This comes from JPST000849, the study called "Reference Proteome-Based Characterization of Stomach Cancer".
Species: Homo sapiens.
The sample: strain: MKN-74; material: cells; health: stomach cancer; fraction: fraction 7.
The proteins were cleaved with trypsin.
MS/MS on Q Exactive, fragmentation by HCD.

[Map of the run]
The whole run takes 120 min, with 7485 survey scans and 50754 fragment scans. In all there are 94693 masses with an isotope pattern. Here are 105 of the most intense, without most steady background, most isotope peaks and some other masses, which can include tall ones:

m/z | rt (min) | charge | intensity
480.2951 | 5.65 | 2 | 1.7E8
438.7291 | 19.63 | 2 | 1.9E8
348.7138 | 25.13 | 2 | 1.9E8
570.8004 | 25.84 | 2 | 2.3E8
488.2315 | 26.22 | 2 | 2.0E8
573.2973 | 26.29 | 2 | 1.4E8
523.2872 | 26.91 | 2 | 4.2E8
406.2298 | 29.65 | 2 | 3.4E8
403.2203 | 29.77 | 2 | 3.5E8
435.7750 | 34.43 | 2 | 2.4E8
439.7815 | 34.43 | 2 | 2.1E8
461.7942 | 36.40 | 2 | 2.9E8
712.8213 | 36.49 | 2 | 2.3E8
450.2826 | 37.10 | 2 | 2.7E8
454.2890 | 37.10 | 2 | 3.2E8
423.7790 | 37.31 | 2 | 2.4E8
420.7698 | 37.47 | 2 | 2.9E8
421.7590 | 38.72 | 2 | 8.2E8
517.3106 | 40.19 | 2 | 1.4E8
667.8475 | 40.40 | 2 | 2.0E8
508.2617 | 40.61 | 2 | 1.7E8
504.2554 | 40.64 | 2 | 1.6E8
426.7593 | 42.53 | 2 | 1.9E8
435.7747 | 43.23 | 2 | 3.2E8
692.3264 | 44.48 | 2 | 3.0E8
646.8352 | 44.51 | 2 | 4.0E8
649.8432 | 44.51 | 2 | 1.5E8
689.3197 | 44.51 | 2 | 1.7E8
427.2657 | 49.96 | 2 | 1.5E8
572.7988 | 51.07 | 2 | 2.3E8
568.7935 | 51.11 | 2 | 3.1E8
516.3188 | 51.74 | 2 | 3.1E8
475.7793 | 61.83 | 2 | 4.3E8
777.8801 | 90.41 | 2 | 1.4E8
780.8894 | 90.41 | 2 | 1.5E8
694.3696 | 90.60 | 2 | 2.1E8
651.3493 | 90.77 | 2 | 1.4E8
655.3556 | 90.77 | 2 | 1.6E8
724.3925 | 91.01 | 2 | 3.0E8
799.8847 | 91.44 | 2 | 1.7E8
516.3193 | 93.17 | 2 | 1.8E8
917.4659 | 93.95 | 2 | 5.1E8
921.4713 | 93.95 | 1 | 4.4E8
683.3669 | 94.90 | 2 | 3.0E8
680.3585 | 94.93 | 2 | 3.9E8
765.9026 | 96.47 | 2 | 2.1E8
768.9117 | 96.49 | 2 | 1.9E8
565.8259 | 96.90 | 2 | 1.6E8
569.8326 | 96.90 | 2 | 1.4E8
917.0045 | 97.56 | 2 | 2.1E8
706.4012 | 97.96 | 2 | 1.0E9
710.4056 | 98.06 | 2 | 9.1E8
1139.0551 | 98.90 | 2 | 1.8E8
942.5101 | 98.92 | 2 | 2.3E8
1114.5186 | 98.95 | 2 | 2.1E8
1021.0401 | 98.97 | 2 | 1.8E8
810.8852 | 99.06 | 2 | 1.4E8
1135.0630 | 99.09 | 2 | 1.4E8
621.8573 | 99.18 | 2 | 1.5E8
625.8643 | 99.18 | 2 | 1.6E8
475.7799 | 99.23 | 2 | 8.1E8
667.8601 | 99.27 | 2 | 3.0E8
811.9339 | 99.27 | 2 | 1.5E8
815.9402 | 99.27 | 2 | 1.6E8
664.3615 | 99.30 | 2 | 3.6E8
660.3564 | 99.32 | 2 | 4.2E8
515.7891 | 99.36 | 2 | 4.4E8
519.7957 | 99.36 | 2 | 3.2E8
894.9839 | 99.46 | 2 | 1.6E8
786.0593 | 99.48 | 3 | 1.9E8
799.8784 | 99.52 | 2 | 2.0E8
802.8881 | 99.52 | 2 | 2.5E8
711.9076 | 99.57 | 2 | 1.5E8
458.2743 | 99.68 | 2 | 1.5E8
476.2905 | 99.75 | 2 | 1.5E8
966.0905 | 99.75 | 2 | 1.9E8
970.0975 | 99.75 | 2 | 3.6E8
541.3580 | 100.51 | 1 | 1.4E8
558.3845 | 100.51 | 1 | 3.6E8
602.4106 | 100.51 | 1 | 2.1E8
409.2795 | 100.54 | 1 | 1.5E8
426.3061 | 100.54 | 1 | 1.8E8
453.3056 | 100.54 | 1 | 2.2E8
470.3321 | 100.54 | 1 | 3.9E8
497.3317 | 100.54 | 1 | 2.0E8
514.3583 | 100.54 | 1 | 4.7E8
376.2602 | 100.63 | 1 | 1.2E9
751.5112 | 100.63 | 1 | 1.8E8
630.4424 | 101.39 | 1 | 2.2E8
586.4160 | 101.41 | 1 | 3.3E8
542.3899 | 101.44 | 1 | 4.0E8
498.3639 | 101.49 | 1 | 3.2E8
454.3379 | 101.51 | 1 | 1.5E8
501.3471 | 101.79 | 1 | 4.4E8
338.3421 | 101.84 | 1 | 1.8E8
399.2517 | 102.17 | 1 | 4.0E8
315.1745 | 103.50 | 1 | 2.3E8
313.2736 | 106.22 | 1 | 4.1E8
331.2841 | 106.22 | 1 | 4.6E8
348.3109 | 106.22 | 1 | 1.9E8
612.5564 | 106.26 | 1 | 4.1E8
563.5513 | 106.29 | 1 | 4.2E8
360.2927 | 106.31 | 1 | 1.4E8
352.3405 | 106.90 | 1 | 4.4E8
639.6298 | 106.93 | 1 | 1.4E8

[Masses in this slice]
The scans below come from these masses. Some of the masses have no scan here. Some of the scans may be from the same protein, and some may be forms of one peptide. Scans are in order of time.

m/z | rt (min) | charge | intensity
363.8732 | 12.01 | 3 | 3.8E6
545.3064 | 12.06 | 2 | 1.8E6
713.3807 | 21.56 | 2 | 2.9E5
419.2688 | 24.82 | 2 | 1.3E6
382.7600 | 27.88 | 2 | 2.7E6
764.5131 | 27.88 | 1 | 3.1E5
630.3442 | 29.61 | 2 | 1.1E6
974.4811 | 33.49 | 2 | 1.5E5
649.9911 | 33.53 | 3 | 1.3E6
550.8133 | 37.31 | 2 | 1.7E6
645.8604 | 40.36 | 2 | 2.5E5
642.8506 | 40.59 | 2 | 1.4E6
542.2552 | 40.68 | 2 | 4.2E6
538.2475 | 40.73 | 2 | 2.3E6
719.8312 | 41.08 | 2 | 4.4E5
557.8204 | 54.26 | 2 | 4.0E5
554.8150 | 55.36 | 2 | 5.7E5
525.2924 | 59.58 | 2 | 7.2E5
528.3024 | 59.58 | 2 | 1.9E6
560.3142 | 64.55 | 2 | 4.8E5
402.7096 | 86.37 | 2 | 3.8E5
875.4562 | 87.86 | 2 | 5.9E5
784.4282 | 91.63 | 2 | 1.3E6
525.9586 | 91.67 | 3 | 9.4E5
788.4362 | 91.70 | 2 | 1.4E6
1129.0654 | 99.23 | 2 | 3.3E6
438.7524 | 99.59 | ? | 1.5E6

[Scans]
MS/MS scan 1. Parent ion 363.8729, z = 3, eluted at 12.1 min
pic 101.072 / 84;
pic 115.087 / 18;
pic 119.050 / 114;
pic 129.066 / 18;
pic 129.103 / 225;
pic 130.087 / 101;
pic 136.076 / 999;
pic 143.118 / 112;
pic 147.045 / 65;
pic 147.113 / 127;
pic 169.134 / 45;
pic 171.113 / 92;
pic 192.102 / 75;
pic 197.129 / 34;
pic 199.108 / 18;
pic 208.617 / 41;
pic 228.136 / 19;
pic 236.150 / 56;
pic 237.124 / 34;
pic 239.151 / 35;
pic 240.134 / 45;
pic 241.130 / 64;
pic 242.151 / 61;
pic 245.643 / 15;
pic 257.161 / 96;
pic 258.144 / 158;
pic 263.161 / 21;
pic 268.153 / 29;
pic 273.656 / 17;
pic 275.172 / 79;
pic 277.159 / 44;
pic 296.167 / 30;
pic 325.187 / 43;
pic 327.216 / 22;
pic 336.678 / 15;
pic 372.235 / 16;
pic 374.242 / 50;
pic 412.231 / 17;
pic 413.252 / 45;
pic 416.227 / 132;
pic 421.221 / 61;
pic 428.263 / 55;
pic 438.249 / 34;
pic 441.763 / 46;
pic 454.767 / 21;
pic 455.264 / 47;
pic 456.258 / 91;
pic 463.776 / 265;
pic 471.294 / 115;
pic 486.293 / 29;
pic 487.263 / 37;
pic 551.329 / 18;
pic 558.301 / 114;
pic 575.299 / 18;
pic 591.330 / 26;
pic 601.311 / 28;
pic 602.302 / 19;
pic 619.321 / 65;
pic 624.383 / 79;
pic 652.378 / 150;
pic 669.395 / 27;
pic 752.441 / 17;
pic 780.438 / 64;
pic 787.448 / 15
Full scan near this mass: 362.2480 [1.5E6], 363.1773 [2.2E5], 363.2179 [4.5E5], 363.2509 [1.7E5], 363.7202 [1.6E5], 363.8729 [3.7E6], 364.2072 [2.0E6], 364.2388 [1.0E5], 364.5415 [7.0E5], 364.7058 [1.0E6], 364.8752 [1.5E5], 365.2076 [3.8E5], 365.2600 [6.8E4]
Peptide: YTRPTPVQK
Reliability: almost certain, 99%
Alternatives: none found
Marked peaks:
* 147.113 = y1+
* 275.172 = y2+
* 374.242 = y3+
* 471.294 = y4+
* 236.150 = y4++
* 669.395 = y6+
* 413.252 = y7++
* 463.776 = y8++
* 421.221 = b3+
* 619.321 = b5+
* 129.103 = y1-H2O+
* 130.087 = y1-NH3+
* 257.161 = y2-H2O+
* 258.144 = y2-NH3+
* 454.767 = y8-H2O++
* 455.264 = y8-NH3++
* 601.311 = b5-H2O+
* 237.124 = a2+
* 591.330 = a5+
* 169.134 = internal PV-CO
* 171.113 = internal PT-CO
* 197.129 = internal PV
* 199.108 = internal PT
* 228.136 = internal VQ
* 325.187 = internal PVQ
* 456.258 = internal TRPT
* 101.072 = Q immonium
* 136.076 = Y immonium

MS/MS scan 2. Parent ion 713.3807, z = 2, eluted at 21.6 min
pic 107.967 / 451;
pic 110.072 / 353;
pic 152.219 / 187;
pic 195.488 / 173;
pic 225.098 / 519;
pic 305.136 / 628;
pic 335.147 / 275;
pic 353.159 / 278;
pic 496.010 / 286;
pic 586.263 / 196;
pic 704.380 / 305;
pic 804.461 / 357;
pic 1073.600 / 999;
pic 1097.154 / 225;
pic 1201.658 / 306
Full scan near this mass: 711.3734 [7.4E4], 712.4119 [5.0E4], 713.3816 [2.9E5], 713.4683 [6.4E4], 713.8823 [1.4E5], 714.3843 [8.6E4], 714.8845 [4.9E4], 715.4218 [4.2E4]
Peptide: HSQPATPTPLQSR[+6.0201]
Reliability: more likely than not, 80%
Alternatives: none found
Marked peaks:
* 804.461 = y7+
* 1073.600 = y10+
* 1201.658 = y11+
* 225.098 = b2+
* 353.159 = b3+
* 335.147 = b3-H2O+
* 704.380 = p-H2O++
* 110.072 = H immonium

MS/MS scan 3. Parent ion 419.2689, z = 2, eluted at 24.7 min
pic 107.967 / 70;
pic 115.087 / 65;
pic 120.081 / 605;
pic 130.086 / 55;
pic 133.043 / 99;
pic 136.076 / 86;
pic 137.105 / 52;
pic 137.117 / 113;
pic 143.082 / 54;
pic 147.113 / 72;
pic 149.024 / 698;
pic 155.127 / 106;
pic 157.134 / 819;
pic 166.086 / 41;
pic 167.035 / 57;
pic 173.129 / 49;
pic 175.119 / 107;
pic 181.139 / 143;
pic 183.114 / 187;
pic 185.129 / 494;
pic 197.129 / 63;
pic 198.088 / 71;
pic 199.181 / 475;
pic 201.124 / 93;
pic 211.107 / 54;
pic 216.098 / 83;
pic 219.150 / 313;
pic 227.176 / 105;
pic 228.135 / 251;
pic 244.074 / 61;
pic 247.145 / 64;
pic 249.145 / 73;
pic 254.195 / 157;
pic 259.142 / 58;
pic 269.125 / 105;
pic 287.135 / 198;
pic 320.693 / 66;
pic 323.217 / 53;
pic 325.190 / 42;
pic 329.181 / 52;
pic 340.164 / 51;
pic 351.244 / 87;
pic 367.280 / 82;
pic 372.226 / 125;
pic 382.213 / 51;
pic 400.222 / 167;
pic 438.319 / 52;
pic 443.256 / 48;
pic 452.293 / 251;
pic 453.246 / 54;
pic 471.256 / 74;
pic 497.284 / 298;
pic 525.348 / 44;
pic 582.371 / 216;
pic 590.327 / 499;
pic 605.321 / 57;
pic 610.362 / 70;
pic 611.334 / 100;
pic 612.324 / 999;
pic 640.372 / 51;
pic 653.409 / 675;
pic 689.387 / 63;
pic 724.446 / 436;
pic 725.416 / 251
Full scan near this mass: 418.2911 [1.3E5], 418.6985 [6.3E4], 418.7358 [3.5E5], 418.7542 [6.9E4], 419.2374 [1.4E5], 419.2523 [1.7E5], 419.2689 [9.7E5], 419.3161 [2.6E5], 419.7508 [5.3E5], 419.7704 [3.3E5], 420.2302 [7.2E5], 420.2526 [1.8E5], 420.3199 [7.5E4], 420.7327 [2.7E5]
Peptide: LAAGSAIVK[+8.0142]
Reliability: almost certain, 99%
Alternatives: none found
Marked peaks:
* 155.127 = y1+
* 254.195 = y2+
* 367.280 = y3+
* 438.319 = y4+
* 525.348 = y5+
* 582.371 = y6+
* 653.409 = y7+
* 724.446 = y8+
* 185.129 = b2+
* 400.222 = b5+
* 471.256 = b6+
* 137.117 = y1-H2O+
* 382.213 = b5-H2O+
* 453.246 = b6-H2O+
* 157.134 = a2+
* 372.226 = a5+
* 198.088 = internal AGS-H2O
* 216.098 = internal AGS
* 287.135 = internal AAGS
* 329.181 = internal GSAI

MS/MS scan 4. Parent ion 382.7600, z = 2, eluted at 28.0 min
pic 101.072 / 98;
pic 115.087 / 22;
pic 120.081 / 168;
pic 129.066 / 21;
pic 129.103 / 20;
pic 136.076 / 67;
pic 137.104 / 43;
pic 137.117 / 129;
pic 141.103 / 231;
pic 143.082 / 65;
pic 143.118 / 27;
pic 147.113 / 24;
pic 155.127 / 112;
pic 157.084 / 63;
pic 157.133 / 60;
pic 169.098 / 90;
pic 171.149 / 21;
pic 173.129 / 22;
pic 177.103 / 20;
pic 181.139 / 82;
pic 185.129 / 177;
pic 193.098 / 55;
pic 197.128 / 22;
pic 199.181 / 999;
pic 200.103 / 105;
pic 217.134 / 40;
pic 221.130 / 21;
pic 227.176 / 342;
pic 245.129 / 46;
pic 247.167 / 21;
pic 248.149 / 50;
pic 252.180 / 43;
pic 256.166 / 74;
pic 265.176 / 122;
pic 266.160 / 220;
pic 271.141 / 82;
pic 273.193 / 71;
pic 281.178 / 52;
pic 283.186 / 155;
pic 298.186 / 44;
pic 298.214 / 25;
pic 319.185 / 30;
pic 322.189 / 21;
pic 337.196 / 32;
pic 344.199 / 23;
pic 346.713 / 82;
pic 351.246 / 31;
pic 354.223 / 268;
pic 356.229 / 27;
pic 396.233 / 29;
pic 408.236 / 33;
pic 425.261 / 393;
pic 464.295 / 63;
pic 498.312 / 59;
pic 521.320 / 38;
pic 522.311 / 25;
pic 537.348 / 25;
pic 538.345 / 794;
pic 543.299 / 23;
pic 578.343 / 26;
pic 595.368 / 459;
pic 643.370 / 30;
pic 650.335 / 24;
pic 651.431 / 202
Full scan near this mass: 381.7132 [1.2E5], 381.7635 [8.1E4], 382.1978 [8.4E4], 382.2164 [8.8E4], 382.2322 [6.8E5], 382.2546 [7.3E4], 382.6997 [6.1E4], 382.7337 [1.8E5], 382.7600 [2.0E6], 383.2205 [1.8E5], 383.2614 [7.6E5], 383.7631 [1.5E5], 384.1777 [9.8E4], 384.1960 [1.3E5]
Peptide: LLIAAQK[+8.0142]
Reliability: almost certain, 99%
Alternatives: none found
Marked peaks:
* 155.127 = y1+
* 283.186 = y2+
* 354.223 = y3+
* 425.261 = y4+
* 538.345 = y5+
* 651.431 = y6+
* 227.176 = b2+
* 137.117 = y1-H2O+
* 265.176 = y2-H2O+
* 266.160 = y2-NH3+
* 337.196 = y3-NH3+
* 408.236 = y4-NH3+
* 521.320 = y5-NH3+
* 199.181 = a2+
* 115.087 = internal AA-CO
* 143.082 = internal AA
* 157.133 = internal IA-CO
* 185.129 = internal IA
* 200.103 = internal AQ
* 256.166 = internal IAA
* 271.141 = internal AAQ
* 298.214 = internal LIA
* 101.072 = Q immonium

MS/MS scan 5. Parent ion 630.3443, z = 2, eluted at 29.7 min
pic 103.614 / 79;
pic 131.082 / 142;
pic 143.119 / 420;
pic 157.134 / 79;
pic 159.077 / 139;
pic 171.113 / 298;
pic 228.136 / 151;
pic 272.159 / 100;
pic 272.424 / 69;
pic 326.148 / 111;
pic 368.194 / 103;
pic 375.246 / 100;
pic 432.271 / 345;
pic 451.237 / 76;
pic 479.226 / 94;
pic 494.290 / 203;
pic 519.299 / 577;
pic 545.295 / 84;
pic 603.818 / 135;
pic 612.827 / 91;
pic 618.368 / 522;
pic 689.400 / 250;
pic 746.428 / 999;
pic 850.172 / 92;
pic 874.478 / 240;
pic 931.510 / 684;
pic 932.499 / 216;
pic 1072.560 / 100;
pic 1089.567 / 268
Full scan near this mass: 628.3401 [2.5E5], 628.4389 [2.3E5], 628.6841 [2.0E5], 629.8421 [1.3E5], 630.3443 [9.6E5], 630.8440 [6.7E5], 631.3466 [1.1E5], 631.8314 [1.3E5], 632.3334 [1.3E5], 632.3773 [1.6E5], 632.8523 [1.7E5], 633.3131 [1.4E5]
Peptide: GLGTGQGAVSGPPR[+6.0201]
Reliability: almost certain, 99%
Alternatives: none found
Marked peaks:
* 375.246 = y3+
* 432.271 = y4+
* 519.299 = y5+
* 618.368 = y6+
* 689.400 = y7+
* 746.428 = y8+
* 874.478 = y9+
* 931.510 = y10+
* 1089.567 = y12+
* 545.295 = y12++
* 171.113 = b2+
* 228.136 = b3+
* 1072.560 = y12-NH3+
* 368.194 = b5-H2O+
* 143.119 = a2+
* 131.082 = internal GT-CO
* 159.077 = internal GT
* 272.159 = internal LGT

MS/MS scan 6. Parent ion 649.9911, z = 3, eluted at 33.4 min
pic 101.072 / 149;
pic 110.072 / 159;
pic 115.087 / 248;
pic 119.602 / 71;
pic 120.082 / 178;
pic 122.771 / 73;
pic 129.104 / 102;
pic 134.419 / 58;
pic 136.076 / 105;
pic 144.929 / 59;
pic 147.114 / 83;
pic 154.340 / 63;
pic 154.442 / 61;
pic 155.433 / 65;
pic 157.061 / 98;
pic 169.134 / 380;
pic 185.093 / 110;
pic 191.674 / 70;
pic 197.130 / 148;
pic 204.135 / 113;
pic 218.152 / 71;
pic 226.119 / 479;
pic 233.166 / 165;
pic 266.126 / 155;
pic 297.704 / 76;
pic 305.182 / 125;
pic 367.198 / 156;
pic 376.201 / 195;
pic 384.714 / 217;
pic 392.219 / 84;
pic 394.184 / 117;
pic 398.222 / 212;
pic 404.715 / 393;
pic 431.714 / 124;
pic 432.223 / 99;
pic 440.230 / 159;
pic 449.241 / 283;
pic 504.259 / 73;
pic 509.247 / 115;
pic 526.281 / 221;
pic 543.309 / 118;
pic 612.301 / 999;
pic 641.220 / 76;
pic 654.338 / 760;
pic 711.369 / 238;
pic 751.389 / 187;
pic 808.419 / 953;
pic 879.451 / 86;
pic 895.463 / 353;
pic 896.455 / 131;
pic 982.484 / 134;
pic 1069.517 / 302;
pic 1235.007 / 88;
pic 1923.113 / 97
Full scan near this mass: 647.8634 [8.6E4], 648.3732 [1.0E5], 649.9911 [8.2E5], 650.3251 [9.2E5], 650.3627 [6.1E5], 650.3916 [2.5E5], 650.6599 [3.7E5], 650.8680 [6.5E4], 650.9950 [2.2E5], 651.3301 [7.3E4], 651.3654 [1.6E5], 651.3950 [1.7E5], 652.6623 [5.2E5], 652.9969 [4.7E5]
Peptide: FIHQQPQSSSPVYGSSAK
Reliability: almost certain, 99%
Alternatives: none found
Marked peaks:
* 147.114 = y1+
* 218.152 = y2+
* 305.182 = y3+
* 392.219 = y4+
* 449.241 = y5+
* 612.301 = y6+
* 711.369 = y7+
* 808.419 = y8+
* 404.715 = y8++
* 895.463 = y9+
* 982.484 = y10+
* 1069.517 = y11+
* 398.222 = b3+
* 526.281 = b4+
* 654.338 = b5+
* 751.389 = b6+
* 376.201 = b6++
* 879.451 = b7+
* 440.230 = b7++
* 129.104 = y1-H2O+
* 509.247 = b4-NH3+
* 367.198 = b6-H2O++
* 431.714 = b7-NH3++
* 233.166 = a2+
* 169.134 = internal PV-CO
* 185.093 = internal SP
* 197.130 = internal PV
* 226.119 = internal QP
* 266.126 = internal HQ
* 394.184 = internal HQQ
* 101.072 = Q immonium
* 110.072 = H immonium
* 120.082 = F immonium
* 136.076 = Y immonium

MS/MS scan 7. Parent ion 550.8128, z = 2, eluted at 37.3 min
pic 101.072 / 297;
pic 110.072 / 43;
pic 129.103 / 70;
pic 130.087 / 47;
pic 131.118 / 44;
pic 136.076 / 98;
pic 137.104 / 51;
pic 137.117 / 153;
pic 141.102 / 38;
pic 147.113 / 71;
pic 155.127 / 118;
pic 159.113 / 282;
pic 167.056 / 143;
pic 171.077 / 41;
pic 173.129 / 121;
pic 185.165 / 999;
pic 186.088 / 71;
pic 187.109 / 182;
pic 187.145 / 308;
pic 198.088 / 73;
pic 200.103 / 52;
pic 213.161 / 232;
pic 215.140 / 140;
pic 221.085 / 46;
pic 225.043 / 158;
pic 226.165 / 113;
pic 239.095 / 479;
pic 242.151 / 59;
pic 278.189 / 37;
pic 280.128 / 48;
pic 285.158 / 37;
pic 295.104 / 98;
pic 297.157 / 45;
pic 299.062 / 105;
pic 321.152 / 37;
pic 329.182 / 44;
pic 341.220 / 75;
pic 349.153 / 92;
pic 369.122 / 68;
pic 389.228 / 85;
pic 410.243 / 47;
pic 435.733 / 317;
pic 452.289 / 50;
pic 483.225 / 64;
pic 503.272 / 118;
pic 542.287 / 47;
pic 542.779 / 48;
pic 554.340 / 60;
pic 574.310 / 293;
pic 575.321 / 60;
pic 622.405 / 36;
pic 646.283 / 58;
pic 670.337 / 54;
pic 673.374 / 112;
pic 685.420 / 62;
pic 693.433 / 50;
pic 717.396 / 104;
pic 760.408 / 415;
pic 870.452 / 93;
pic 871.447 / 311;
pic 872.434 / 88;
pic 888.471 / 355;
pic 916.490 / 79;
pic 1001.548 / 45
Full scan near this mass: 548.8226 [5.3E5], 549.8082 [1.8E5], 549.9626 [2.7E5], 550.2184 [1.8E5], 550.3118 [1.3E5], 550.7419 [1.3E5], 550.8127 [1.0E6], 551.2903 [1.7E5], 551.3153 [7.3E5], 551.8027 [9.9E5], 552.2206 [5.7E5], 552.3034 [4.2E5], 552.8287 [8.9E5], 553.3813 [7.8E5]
Peptide: VIQSVANYAK[+8.0142]
Reliability: almost certain, 99%
Alternatives: none found
Marked peaks:
* 155.127 = y1+
* 226.165 = y2+
* 389.228 = y3+
* 503.272 = y4+
* 574.310 = y5+
* 673.374 = y6+
* 760.408 = y7+
* 888.471 = y8+
* 1001.548 = y9+
* 213.161 = b2+
* 341.220 = b3+
* 137.117 = y1-H2O+
* 870.452 = y8-H2O+
* 871.447 = y8-NH3+
* 435.733 = y8-H2O++
* 410.243 = b4-H2O+
* 185.165 = a2+
* 159.113 = internal SV-CO
* 186.088 = internal AN
* 187.109 = internal SV
* 242.151 = internal IQ
* 285.158 = internal VAN
* 329.182 = internal IQS
* 349.153 = internal ANY
* 101.072 = Q immonium
* 136.076 = Y immonium

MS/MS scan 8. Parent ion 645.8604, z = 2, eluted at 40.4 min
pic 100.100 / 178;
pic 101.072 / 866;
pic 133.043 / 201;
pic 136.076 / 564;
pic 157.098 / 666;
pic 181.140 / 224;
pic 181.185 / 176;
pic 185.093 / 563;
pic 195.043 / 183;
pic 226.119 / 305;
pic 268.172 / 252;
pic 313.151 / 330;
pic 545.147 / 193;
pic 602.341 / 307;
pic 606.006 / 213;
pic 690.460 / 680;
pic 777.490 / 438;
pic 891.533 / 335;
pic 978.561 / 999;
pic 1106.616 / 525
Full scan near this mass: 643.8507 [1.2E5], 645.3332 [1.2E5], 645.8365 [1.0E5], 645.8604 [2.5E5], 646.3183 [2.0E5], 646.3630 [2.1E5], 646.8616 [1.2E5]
Peptide: SPQSNSPVLLSR[+6.0201]
Reliability: almost certain, 99%
Alternatives: none found
Marked peaks:
* 181.140 = y1+
* 268.172 = y2+
* 690.460 = y6+
* 777.490 = y7+
* 891.533 = y8+
* 978.561 = y9+
* 1106.616 = y10+
* 602.341 = y11++
* 185.093 = b2+
* 313.151 = b3+
* 157.098 = a2+
* 226.119 = internal PQ
* 101.072 = Q immonium

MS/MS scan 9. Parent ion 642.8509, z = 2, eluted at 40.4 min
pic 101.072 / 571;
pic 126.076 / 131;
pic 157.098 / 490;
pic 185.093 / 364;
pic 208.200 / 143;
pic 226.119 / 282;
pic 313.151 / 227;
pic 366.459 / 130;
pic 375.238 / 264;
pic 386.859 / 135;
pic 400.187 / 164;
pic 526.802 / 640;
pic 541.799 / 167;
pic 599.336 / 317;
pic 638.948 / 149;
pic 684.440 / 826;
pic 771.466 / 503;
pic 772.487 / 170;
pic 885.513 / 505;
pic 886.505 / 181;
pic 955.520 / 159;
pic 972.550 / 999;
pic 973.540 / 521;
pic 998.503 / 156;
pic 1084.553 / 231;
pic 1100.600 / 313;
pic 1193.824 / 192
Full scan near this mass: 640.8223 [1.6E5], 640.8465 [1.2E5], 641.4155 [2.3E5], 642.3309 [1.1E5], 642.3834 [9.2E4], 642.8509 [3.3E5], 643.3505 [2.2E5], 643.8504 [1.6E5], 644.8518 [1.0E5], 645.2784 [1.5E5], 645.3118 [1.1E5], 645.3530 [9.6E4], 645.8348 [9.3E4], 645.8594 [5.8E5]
Compared with scan 8, this peptide measures about 6.02 Da lighter. Recurring here: scan 8's b2+ and b3+. Moved by the same mass: that scan's y6+ to 684.440, y7+ to 771.466, y8+ to 885.513, y9+ to 972.550, y10+ to 1100.600.
Peptide: SPQSNSPVLLSR
Reliability: almost certain, 99%
Alternatives: none found
Marked peaks:
* 375.238 = y3+
* 684.440 = y6+
* 771.466 = y7+
* 885.513 = y8+
* 972.550 = y9+
* 1100.600 = y10+
* 599.336 = y11++
* 185.093 = b2+
* 313.151 = b3+
* 400.187 = b4+
* 955.520 = y9-NH3+
* 541.799 = y10-H2O++
* 157.098 = a2+
* 226.119 = internal PQ
* 101.072 = Q immonium

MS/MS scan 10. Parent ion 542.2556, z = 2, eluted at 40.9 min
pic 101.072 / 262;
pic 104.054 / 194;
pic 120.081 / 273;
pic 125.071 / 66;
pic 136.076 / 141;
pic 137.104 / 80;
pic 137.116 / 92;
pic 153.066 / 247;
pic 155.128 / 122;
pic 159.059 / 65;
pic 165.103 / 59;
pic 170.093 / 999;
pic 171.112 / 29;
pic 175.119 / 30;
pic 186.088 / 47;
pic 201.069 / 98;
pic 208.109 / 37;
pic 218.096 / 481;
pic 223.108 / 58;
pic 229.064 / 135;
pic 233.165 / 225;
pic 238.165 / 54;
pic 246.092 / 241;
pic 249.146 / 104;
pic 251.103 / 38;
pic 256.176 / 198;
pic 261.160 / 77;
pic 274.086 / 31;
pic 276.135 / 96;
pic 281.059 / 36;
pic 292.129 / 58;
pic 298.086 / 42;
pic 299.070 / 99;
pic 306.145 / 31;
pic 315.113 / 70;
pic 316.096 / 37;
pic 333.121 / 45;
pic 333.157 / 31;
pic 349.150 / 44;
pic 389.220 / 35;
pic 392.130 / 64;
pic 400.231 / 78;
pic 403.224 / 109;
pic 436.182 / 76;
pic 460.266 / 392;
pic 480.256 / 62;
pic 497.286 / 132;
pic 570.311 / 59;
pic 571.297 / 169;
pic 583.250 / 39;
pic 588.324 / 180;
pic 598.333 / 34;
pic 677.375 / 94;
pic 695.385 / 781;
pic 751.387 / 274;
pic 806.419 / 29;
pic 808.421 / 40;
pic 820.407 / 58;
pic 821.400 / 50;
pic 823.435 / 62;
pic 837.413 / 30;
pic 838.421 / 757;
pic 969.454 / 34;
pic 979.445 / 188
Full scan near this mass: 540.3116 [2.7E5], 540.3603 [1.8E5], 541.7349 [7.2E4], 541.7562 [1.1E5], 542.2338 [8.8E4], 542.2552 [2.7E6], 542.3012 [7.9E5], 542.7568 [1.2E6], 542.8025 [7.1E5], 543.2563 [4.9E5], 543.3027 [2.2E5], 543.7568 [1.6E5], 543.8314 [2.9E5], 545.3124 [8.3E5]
Peptide: NMSYQGFTK[+8.0142]
Reliability: almost certain, 99%
Alternatives: none found
Marked peaks:
* 155.128 = y1+
* 256.176 = y2+
* 460.266 = y4+
* 588.324 = y5+
* 751.387 = y6+
* 838.421 = y7+
* 969.454 = y8+
* 246.092 = b2+
* 333.121 = b3+
* 137.116 = y1-H2O+
* 238.165 = y2-H2O+
* 570.311 = y5-H2O+
* 571.297 = y5-NH3+
* 820.407 = y7-H2O+
* 821.400 = y7-NH3+
* 229.064 = b2-NH3+
* 315.113 = b3-H2O+
* 316.096 = b3-NH3+
* 218.096 = a2+
* 186.088 = internal QG
* 223.108 = internal SY-CO
* 251.103 = internal SY
* 292.129 = internal YQ
* 306.145 = internal GFT
* 333.157 = internal QGF
* 349.150 = internal YQG
* 436.182 = internal SYQG
* 101.072 = Q immonium
* 104.054 = M immonium
* 120.081 = F immonium
* 136.076 = Y immonium

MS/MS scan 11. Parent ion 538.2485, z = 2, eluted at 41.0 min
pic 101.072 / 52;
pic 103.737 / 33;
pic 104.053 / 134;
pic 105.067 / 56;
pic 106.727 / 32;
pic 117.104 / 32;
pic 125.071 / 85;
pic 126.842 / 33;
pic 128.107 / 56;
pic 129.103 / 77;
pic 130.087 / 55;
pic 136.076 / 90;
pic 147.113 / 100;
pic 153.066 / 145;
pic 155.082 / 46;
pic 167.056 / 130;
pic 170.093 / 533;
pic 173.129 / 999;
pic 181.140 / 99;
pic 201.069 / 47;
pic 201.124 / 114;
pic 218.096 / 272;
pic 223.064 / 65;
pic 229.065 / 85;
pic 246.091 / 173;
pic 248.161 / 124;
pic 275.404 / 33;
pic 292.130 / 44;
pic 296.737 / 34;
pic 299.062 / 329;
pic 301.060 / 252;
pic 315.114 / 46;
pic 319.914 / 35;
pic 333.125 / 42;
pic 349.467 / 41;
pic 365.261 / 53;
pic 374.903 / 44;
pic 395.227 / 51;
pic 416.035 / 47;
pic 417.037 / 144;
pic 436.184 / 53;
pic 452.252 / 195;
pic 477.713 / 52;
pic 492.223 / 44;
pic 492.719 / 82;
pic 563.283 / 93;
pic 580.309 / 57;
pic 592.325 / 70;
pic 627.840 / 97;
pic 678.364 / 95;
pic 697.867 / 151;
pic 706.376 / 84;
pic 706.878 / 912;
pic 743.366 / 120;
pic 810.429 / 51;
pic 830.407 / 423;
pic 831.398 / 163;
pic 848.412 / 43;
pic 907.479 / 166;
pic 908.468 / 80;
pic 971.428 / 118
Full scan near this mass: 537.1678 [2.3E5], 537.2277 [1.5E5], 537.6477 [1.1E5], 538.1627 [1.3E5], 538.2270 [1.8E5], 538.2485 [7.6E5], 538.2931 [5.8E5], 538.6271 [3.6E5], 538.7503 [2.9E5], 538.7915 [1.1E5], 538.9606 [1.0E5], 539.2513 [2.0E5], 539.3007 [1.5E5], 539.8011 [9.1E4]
Compared with scan 10, this peptide measures about 8.01 Da lighter. Recurring here: scan 10's b2+ and b3+. Moved by the same mass: that scan's y1+ to 147.113, y2+ to 248.161, y4+ to 452.252, y5+ to 580.309, y6+ to 743.366.
Peptide: NMSYQGFTK
Reliability: almost certain, 99%
Alternatives: none found
Marked peaks:
* 147.113 = y1+
* 248.161 = y2+
* 395.227 = y3+
* 452.252 = y4+
* 580.309 = y5+
* 743.366 = y6+
* 830.407 = y7+
* 246.091 = b2+
* 333.125 = b3+
* 129.103 = y1-H2O+
* 130.087 = y1-NH3+
* 563.283 = y5-NH3+
* 229.065 = b2-NH3+
* 315.114 = b3-H2O+
* 218.096 = a2+
* 436.184 = internal SYQG
* 101.072 = Q immonium
* 104.053 = M immonium
* 136.076 = Y immonium

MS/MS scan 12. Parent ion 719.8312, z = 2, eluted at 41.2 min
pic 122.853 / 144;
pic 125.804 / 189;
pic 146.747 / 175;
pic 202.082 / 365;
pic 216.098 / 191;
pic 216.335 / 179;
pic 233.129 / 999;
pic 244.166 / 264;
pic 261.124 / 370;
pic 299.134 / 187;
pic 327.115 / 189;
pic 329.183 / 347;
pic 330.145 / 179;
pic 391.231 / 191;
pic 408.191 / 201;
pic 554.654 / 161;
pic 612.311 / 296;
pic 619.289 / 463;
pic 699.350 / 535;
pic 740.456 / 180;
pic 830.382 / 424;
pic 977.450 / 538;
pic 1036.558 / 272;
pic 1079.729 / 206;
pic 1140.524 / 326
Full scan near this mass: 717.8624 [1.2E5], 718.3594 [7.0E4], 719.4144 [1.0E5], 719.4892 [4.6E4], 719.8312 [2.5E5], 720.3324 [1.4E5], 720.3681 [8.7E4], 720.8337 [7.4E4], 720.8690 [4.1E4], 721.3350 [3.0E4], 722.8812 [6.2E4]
Peptide: SNPYFMSGANSQK[+8.0142]
Reliability: almost certain, 99%
Alternatives: none found
Marked peaks:
* 612.311 = y6+
* 699.350 = y7+
* 830.382 = y8+
* 977.450 = y9+
* 1140.524 = y10+
* 619.289 = y11++
* 202.082 = b2+
* 299.134 = b3+
* 216.098 = internal SQ
* 233.129 = internal PY-CO
* 261.124 = internal PY
* 408.191 = internal PYF

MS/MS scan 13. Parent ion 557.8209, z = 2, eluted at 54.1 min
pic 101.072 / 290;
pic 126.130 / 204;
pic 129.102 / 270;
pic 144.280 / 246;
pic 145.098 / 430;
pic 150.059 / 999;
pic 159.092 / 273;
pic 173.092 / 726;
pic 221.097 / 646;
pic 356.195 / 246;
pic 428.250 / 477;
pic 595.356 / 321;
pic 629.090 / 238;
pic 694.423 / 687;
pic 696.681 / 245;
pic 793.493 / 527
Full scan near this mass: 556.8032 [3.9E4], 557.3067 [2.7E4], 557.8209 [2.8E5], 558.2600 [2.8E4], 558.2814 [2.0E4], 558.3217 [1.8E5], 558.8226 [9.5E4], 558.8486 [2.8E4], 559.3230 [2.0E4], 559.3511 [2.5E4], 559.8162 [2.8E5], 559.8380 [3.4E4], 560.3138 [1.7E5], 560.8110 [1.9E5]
Peptide: KPIAGQVVTAM
Reliability: almost certain, 99%
Alternatives: none found
Marked peaks:
* 150.059 = y1+
* 221.097 = y2+
* 595.356 = b6+
* 694.423 = b7+
* 793.493 = b8+
* 145.098 = internal TA-CO
* 173.092 = internal TA
* 356.195 = internal AGQV
* 428.250 = internal QVVT
* 101.072 = Q immonium

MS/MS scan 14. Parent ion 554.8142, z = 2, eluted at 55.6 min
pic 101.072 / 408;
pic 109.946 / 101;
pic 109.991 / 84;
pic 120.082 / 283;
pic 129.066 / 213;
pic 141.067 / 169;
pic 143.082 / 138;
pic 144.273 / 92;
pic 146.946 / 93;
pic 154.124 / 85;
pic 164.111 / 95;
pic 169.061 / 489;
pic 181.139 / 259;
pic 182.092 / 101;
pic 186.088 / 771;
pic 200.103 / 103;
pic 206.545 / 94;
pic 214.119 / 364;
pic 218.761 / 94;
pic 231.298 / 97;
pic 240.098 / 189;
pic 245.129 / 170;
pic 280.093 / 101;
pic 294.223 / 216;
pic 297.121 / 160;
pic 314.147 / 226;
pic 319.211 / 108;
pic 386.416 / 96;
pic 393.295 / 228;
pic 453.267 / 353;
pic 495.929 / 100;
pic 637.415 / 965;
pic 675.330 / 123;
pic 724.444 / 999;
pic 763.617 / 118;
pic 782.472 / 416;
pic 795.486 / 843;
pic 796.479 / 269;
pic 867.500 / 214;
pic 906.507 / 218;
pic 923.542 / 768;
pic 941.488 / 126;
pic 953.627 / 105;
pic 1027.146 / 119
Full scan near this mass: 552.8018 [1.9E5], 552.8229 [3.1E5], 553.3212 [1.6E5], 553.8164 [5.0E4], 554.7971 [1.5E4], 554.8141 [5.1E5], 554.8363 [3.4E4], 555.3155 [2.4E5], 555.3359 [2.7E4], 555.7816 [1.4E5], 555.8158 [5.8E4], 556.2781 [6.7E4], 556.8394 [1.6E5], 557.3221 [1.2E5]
Peptide: GQQASPFVLR[+6.0201]
Reliability: almost certain, 99%
Alternatives: none found
Marked peaks:
* 181.139 = y1+
* 294.223 = y2+
* 393.295 = y3+
* 637.415 = y5+
* 319.211 = y5++
* 724.444 = y6+
* 795.486 = y7+
* 923.542 = y8+
* 186.088 = b2+
* 314.147 = b3+
* 164.111 = y1-NH3+
* 906.507 = y8-NH3+
* 453.267 = y8-H2O++
* 169.061 = b2-NH3+
* 297.121 = b3-NH3+
* 200.103 = internal QA
* 245.129 = internal PF
* 101.072 = Q immonium
* 120.082 = F immonium

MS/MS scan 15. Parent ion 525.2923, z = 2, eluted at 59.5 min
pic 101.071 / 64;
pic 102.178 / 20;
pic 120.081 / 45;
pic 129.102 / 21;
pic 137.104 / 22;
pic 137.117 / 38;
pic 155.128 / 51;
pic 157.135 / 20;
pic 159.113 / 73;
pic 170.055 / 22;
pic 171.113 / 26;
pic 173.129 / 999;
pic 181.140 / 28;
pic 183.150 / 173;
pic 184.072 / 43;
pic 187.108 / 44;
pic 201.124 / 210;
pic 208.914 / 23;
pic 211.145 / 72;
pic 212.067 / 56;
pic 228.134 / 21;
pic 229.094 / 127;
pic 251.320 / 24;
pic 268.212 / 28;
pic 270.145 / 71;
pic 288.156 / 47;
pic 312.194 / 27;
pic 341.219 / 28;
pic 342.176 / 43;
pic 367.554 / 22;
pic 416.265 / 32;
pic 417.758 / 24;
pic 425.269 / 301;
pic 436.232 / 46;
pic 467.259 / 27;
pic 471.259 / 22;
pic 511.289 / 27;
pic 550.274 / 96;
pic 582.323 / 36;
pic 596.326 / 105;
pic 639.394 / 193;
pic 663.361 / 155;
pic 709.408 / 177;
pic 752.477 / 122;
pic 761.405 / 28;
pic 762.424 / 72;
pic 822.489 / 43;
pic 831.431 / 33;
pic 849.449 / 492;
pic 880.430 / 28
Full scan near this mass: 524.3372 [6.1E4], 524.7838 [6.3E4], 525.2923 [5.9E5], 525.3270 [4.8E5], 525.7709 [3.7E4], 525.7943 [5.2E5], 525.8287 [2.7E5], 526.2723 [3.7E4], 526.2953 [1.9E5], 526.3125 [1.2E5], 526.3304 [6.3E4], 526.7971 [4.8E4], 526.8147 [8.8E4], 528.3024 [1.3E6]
Peptide: TVSVLNGGFR
Reliability: almost certain, 98%
Alternatives: none found
Marked peaks:
* 436.232 = y4+
* 550.274 = y5+
* 663.361 = y6+
* 762.424 = y7+
* 849.449 = y8+
* 201.124 = b2+
* 288.156 = b3+
* 270.145 = b3-H2O+
* 173.129 = a2+
* 159.113 = internal VS-CO
* 187.108 = internal VS
* 228.134 = internal LN
* 229.094 = internal NGG
* 342.176 = internal LNGG
* 120.081 = F immonium

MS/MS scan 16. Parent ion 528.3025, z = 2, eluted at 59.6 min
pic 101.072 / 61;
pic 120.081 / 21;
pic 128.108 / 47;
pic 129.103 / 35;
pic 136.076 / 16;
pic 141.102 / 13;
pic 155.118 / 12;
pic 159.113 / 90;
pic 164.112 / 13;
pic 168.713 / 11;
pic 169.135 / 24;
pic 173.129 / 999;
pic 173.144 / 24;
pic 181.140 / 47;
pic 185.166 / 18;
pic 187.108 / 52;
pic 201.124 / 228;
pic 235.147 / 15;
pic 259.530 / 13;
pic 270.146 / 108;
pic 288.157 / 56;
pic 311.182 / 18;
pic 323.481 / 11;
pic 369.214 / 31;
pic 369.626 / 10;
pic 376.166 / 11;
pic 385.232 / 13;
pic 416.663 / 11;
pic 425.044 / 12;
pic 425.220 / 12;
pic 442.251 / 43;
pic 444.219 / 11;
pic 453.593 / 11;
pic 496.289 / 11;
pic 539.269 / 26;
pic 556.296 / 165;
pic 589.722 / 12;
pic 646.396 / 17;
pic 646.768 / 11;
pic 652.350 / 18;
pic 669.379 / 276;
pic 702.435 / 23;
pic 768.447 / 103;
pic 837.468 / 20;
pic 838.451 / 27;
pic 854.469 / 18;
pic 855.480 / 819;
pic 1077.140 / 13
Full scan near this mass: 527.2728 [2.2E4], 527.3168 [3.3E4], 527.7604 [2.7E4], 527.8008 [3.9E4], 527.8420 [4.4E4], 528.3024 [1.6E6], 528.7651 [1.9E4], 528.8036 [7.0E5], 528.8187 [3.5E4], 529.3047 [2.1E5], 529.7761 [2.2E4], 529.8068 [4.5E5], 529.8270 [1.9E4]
Relative to scan 15, the neutral mass is about 6.02 Da heavier. The peaks in common include scan 15's b2+ and b3+. Shifted by that mass: that scan's y4+ to 442.251, y5+ to 556.296, y6+ to 669.379, y7+ to 768.447, y8+ to 855.480.
Peptide: TVSVLNGGFR[+6.0201]
Reliability: almost certain, 99%
Alternatives: none found
Marked peaks:
* 181.140 = y1+
* 385.232 = y3+
* 442.251 = y4+
* 556.296 = y5+
* 669.379 = y6+
* 768.447 = y7+
* 855.480 = y8+
* 201.124 = b2+
* 288.157 = b3+
* 164.112 = y1-NH3+
* 311.182 = y2-NH3+
* 539.269 = y5-NH3+
* 652.350 = y6-NH3+
* 837.468 = y8-H2O+
* 838.451 = y8-NH3+
* 270.146 = b3-H2O+
* 369.214 = b4-H2O+
* 173.129 = a2+
* 159.113 = internal VS-CO
* 187.108 = internal VS
* 376.166 = internal NGGF
* 120.081 = F immonium

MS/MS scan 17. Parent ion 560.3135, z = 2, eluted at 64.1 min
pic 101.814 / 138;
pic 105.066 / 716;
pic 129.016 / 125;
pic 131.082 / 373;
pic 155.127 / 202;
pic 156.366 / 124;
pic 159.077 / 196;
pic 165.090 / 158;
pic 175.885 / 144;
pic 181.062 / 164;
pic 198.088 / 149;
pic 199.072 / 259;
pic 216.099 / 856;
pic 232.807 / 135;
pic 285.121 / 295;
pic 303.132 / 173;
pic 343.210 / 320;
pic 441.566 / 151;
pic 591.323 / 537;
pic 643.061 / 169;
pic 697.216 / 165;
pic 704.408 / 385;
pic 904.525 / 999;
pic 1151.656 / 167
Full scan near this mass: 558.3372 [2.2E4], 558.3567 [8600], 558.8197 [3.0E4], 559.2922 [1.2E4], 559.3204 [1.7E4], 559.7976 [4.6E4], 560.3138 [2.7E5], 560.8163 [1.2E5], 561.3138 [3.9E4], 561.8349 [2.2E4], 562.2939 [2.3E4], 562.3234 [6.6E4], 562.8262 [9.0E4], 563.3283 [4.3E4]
Peptide: SQSLLTFSTK[+8.0142]
Reliability: almost certain, 99%
Alternatives: none found
Marked peaks:
* 155.127 = y1+
* 343.210 = y3+
* 591.323 = y5+
* 704.408 = y6+
* 904.525 = y8+
* 216.099 = b2+
* 303.132 = b3+
* 198.088 = b2-H2O+
* 199.072 = b2-NH3+
* 285.121 = b3-H2O+

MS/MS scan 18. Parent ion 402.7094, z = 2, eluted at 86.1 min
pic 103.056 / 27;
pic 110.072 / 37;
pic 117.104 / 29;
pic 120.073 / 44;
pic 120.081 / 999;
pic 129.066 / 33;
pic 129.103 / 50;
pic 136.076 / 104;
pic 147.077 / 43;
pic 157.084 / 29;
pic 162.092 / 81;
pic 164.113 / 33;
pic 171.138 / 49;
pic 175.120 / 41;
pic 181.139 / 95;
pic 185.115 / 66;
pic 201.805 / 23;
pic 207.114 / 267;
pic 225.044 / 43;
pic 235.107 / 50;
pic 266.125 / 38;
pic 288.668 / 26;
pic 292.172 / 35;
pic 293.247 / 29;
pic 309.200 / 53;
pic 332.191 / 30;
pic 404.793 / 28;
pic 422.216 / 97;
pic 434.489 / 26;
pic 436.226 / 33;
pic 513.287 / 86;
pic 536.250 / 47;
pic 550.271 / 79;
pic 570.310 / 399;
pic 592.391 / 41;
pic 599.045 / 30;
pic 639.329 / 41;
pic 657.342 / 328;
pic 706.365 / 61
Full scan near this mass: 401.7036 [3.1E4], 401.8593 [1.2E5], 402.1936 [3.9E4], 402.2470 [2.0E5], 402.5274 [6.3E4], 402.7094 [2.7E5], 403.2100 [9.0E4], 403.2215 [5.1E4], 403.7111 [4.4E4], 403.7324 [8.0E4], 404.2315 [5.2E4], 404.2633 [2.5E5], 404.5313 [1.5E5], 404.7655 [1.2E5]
Peptide: FSGGFGAR[+6.0201]
Reliability: almost certain, 99%
Alternatives: none found
Marked peaks:
* 181.139 = y1+
* 309.200 = y3+
* 513.287 = y5+
* 570.310 = y6+
* 657.342 = y7+
* 235.107 = b2+
* 164.113 = y1-NH3+
* 292.172 = y3-NH3+
* 639.329 = y7-H2O+
* 207.114 = a2+
* 129.066 = internal GA
* 120.081 = F immonium

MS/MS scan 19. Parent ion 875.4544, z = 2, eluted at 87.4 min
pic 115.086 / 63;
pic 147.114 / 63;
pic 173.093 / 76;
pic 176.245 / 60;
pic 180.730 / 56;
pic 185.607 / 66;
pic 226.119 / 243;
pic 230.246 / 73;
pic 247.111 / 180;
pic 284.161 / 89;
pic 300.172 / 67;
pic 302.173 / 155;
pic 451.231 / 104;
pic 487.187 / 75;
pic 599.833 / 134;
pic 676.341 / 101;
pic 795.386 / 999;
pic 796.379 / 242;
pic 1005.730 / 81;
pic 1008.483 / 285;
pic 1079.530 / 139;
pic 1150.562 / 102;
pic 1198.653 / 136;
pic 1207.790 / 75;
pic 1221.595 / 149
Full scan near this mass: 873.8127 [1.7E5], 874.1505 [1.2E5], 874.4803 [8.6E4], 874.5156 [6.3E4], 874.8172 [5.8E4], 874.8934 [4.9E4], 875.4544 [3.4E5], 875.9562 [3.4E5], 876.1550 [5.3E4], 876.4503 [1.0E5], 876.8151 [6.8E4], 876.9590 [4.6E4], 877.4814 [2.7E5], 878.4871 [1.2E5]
Peptide: TSIVQAAAGGVPGGGSNNGK[+8.0142]
Reliability: highly likely, 90%
Alternatives: none found
Marked peaks:
* 795.386 = y9+
* 1008.483 = y12+
* 1079.530 = y13+
* 1150.562 = y14+
* 1221.595 = y15+
* 302.173 = b3+
* 284.161 = b3-H2O+

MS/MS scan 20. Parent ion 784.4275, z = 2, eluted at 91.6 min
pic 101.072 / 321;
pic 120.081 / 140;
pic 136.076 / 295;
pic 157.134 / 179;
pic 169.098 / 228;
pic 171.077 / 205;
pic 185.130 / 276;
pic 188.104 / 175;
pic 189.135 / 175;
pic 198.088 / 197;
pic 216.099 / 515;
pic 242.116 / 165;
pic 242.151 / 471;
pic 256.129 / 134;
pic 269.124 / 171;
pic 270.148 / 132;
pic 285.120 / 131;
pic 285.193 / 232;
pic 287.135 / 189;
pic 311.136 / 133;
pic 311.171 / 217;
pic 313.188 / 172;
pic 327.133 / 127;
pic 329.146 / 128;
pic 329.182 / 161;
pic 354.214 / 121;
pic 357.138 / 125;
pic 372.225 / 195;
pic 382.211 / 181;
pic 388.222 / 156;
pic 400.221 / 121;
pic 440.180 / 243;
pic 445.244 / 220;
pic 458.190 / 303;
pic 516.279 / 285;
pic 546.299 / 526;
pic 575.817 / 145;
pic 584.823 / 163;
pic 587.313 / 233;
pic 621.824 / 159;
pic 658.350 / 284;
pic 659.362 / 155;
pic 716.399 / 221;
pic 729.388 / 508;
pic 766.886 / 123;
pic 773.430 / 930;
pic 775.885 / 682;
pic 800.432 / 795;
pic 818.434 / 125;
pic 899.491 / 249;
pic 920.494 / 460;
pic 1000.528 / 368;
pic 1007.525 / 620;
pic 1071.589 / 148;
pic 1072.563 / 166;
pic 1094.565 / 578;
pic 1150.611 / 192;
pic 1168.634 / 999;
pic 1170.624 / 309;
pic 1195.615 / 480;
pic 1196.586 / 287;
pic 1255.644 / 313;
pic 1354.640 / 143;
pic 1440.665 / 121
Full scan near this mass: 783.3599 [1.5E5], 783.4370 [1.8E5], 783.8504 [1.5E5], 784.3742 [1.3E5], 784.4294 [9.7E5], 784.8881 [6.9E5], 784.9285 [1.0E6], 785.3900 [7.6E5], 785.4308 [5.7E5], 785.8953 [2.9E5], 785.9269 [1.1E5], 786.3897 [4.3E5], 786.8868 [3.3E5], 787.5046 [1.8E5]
Peptide: LAGASPATVAAAAAGSGPK
Reliability: almost certain, 99%
Alternatives: none found
Marked peaks:
* 388.222 = y4+
* 445.244 = y5+
* 516.279 = y6+
* 587.313 = y7+
* 658.350 = y8+
* 729.388 = y9+
* 800.432 = y10+
* 899.491 = y11+
* 1000.528 = y12+
* 1071.589 = y13+
* 1168.634 = y14+
* 584.823 = y14++
* 1255.644 = y15+
* 185.130 = b2+
* 242.151 = b3+
* 313.188 = b4+
* 400.221 = b5+
* 1150.611 = y14-H2O+
* 575.817 = y14-H2O++
* 382.211 = b5-H2O+
* 157.134 = a2+
* 285.193 = a4+
* 372.225 = a5+
* 198.088 = internal GAS-H2O
* 216.099 = internal GAS
* 242.116 = internal SGP
* 256.129 = internal ASP
* 270.148 = internal PAT
* 287.135 = internal AGAS

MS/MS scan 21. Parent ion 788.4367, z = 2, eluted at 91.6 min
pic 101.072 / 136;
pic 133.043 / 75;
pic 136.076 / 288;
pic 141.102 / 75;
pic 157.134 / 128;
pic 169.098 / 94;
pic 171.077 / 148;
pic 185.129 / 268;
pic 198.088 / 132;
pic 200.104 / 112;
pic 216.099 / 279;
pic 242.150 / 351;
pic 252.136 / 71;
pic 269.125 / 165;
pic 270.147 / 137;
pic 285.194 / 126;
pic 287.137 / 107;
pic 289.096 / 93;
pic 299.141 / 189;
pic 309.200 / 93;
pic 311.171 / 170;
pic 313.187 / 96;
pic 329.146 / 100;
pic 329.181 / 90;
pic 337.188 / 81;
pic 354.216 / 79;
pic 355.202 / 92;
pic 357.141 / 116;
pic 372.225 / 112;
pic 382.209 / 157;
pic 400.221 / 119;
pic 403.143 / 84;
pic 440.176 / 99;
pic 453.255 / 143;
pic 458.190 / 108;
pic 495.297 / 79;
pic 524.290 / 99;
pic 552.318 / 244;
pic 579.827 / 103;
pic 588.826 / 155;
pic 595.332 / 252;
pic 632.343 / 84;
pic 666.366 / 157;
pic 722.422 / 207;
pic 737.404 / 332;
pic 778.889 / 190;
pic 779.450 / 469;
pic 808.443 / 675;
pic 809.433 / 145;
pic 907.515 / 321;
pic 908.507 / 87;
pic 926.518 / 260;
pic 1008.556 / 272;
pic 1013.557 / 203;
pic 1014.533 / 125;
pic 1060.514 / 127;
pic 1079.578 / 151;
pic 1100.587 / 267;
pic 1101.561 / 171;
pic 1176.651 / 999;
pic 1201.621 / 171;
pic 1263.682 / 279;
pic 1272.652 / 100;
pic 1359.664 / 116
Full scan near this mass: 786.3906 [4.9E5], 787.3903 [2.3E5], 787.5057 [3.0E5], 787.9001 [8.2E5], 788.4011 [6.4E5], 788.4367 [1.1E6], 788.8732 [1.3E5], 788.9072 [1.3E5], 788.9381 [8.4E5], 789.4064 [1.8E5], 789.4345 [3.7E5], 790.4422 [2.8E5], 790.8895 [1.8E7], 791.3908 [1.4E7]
Relative to scan 20, this peptide measures about 8.02 Da heavier. Recurring here: scan 20's b2+, b3+, b4+ and b5+. Shifted by that mass: that scan's y5+ to 453.255, y6+ to 524.290, y7+ to 595.332, y8+ to 666.366, y9+ to 737.404.
Peptide: LAGASPATVAAAAAGSGPK[+8.0142]
Reliability: almost certain, 99%
Alternatives: none found
Marked peaks:
* 309.200 = y3+
* 453.255 = y5+
* 524.290 = y6+
* 595.332 = y7+
* 666.366 = y8+
* 737.404 = y9+
* 808.443 = y10+
* 907.515 = y11+
* 1008.556 = y12+
* 1176.651 = y14+
* 588.826 = y14++
* 1263.682 = y15+
* 632.343 = y15++
* 185.129 = b2+
* 242.150 = b3+
* 313.187 = b4+
* 400.221 = b5+
* 579.827 = y14-H2O++
* 382.209 = b5-H2O+
* 157.134 = a2+
* 285.194 = a4+
* 372.225 = a5+
* 141.102 = internal PA-CO
* 169.098 = internal PA
* 198.088 = internal GAS-H2O
* 200.104 = internal AGA
* 216.099 = internal GAS
* 252.136 = internal PAT-H2O
* 270.147 = internal PAT
* 287.137 = internal AGAS

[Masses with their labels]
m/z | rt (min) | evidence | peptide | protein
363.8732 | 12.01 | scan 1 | YTRPTPVQK | DDX3X (or a close relative)
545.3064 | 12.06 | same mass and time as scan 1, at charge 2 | YTRPTPVQK | DDX3X (or a close relative)
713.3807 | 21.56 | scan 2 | HSQPATPTPLQSR[+6.0201] (uncertain) | PDLIM7, if the peptide is right
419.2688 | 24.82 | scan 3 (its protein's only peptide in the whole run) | LAAGSAIVK[+8.0142] | PDS5B (rests on one peptide)
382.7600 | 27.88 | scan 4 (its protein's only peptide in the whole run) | LLIAAQK[+8.0142] | ERLIN1 (or a close relative) (rests on one peptide)
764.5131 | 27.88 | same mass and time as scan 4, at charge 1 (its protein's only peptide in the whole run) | LLIAAQK[+8.0142] | ERLIN1 (or a close relative) (rests on one peptide)
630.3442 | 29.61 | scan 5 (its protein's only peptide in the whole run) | GLGTGQGAVSGPPR[+6.0201] | MEN1 (rests on one peptide)
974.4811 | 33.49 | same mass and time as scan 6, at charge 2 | FIHQQPQSSSPVYGSSAK | PXN
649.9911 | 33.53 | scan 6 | FIHQQPQSSSPVYGSSAK | PXN
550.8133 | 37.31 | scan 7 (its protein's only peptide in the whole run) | VIQSVANYAK[+8.0142] | GAK (rests on one peptide)
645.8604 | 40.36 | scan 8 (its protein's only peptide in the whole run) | SPQSNSPVLLSR[+6.0201] | HMCES (rests on one peptide)
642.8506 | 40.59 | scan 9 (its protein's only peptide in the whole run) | SPQSNSPVLLSR | HMCES (rests on one peptide)
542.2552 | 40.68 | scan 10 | NMSYQGFTK[+8.0142] | LARS1
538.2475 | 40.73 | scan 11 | NMSYQGFTK | LARS1
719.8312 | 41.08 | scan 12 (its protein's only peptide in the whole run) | SNPYFMSGANSQK[+8.0142] | SLC15A1 (rests on one peptide)
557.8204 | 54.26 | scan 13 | KPIAGQVVTAM | PXN
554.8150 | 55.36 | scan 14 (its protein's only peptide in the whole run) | GQQASPFVLR[+6.0201] | MED18 (rests on one peptide)
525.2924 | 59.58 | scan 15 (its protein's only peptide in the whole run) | TVSVLNGGFR | TST (rests on one peptide)
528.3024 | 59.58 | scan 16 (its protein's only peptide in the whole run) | TVSVLNGGFR[+6.0201] | TST (rests on one peptide)
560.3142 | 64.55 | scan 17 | SQSLLTFSTK[+8.0142] | WDR75
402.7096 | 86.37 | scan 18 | FSGGFGAR[+6.0201] | DDX3X (or a close relative)
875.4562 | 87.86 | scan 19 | TSIVQAAAGGVPGGGSNNGK[+8.0142] | PDLIM7
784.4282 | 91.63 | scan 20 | LAGASPATVAAAAAGSGPK | a variant or close relative of FLII
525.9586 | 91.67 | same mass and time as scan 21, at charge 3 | LAGASPATVAAAAAGSGPK[+8.0142] | a variant or close relative of FLII
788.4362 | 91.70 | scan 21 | LAGASPATVAAAAAGSGPK[+8.0142] | a variant or close relative of FLII
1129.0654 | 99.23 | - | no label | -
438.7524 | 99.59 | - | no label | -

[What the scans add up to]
- Scans 1 and 18: 2 peptides of ATP-dependent RNA helicase DDX3X (DDX3X, O00571). These scans cover residues 200-208 and 593-600 of its 662 residues. Each could also come from a close relative.
- Scans 6 and 13: 2 peptides of Paxillin (PXN, P49023). These scans cover residues 76-93 and 363-373 of its 591 residues.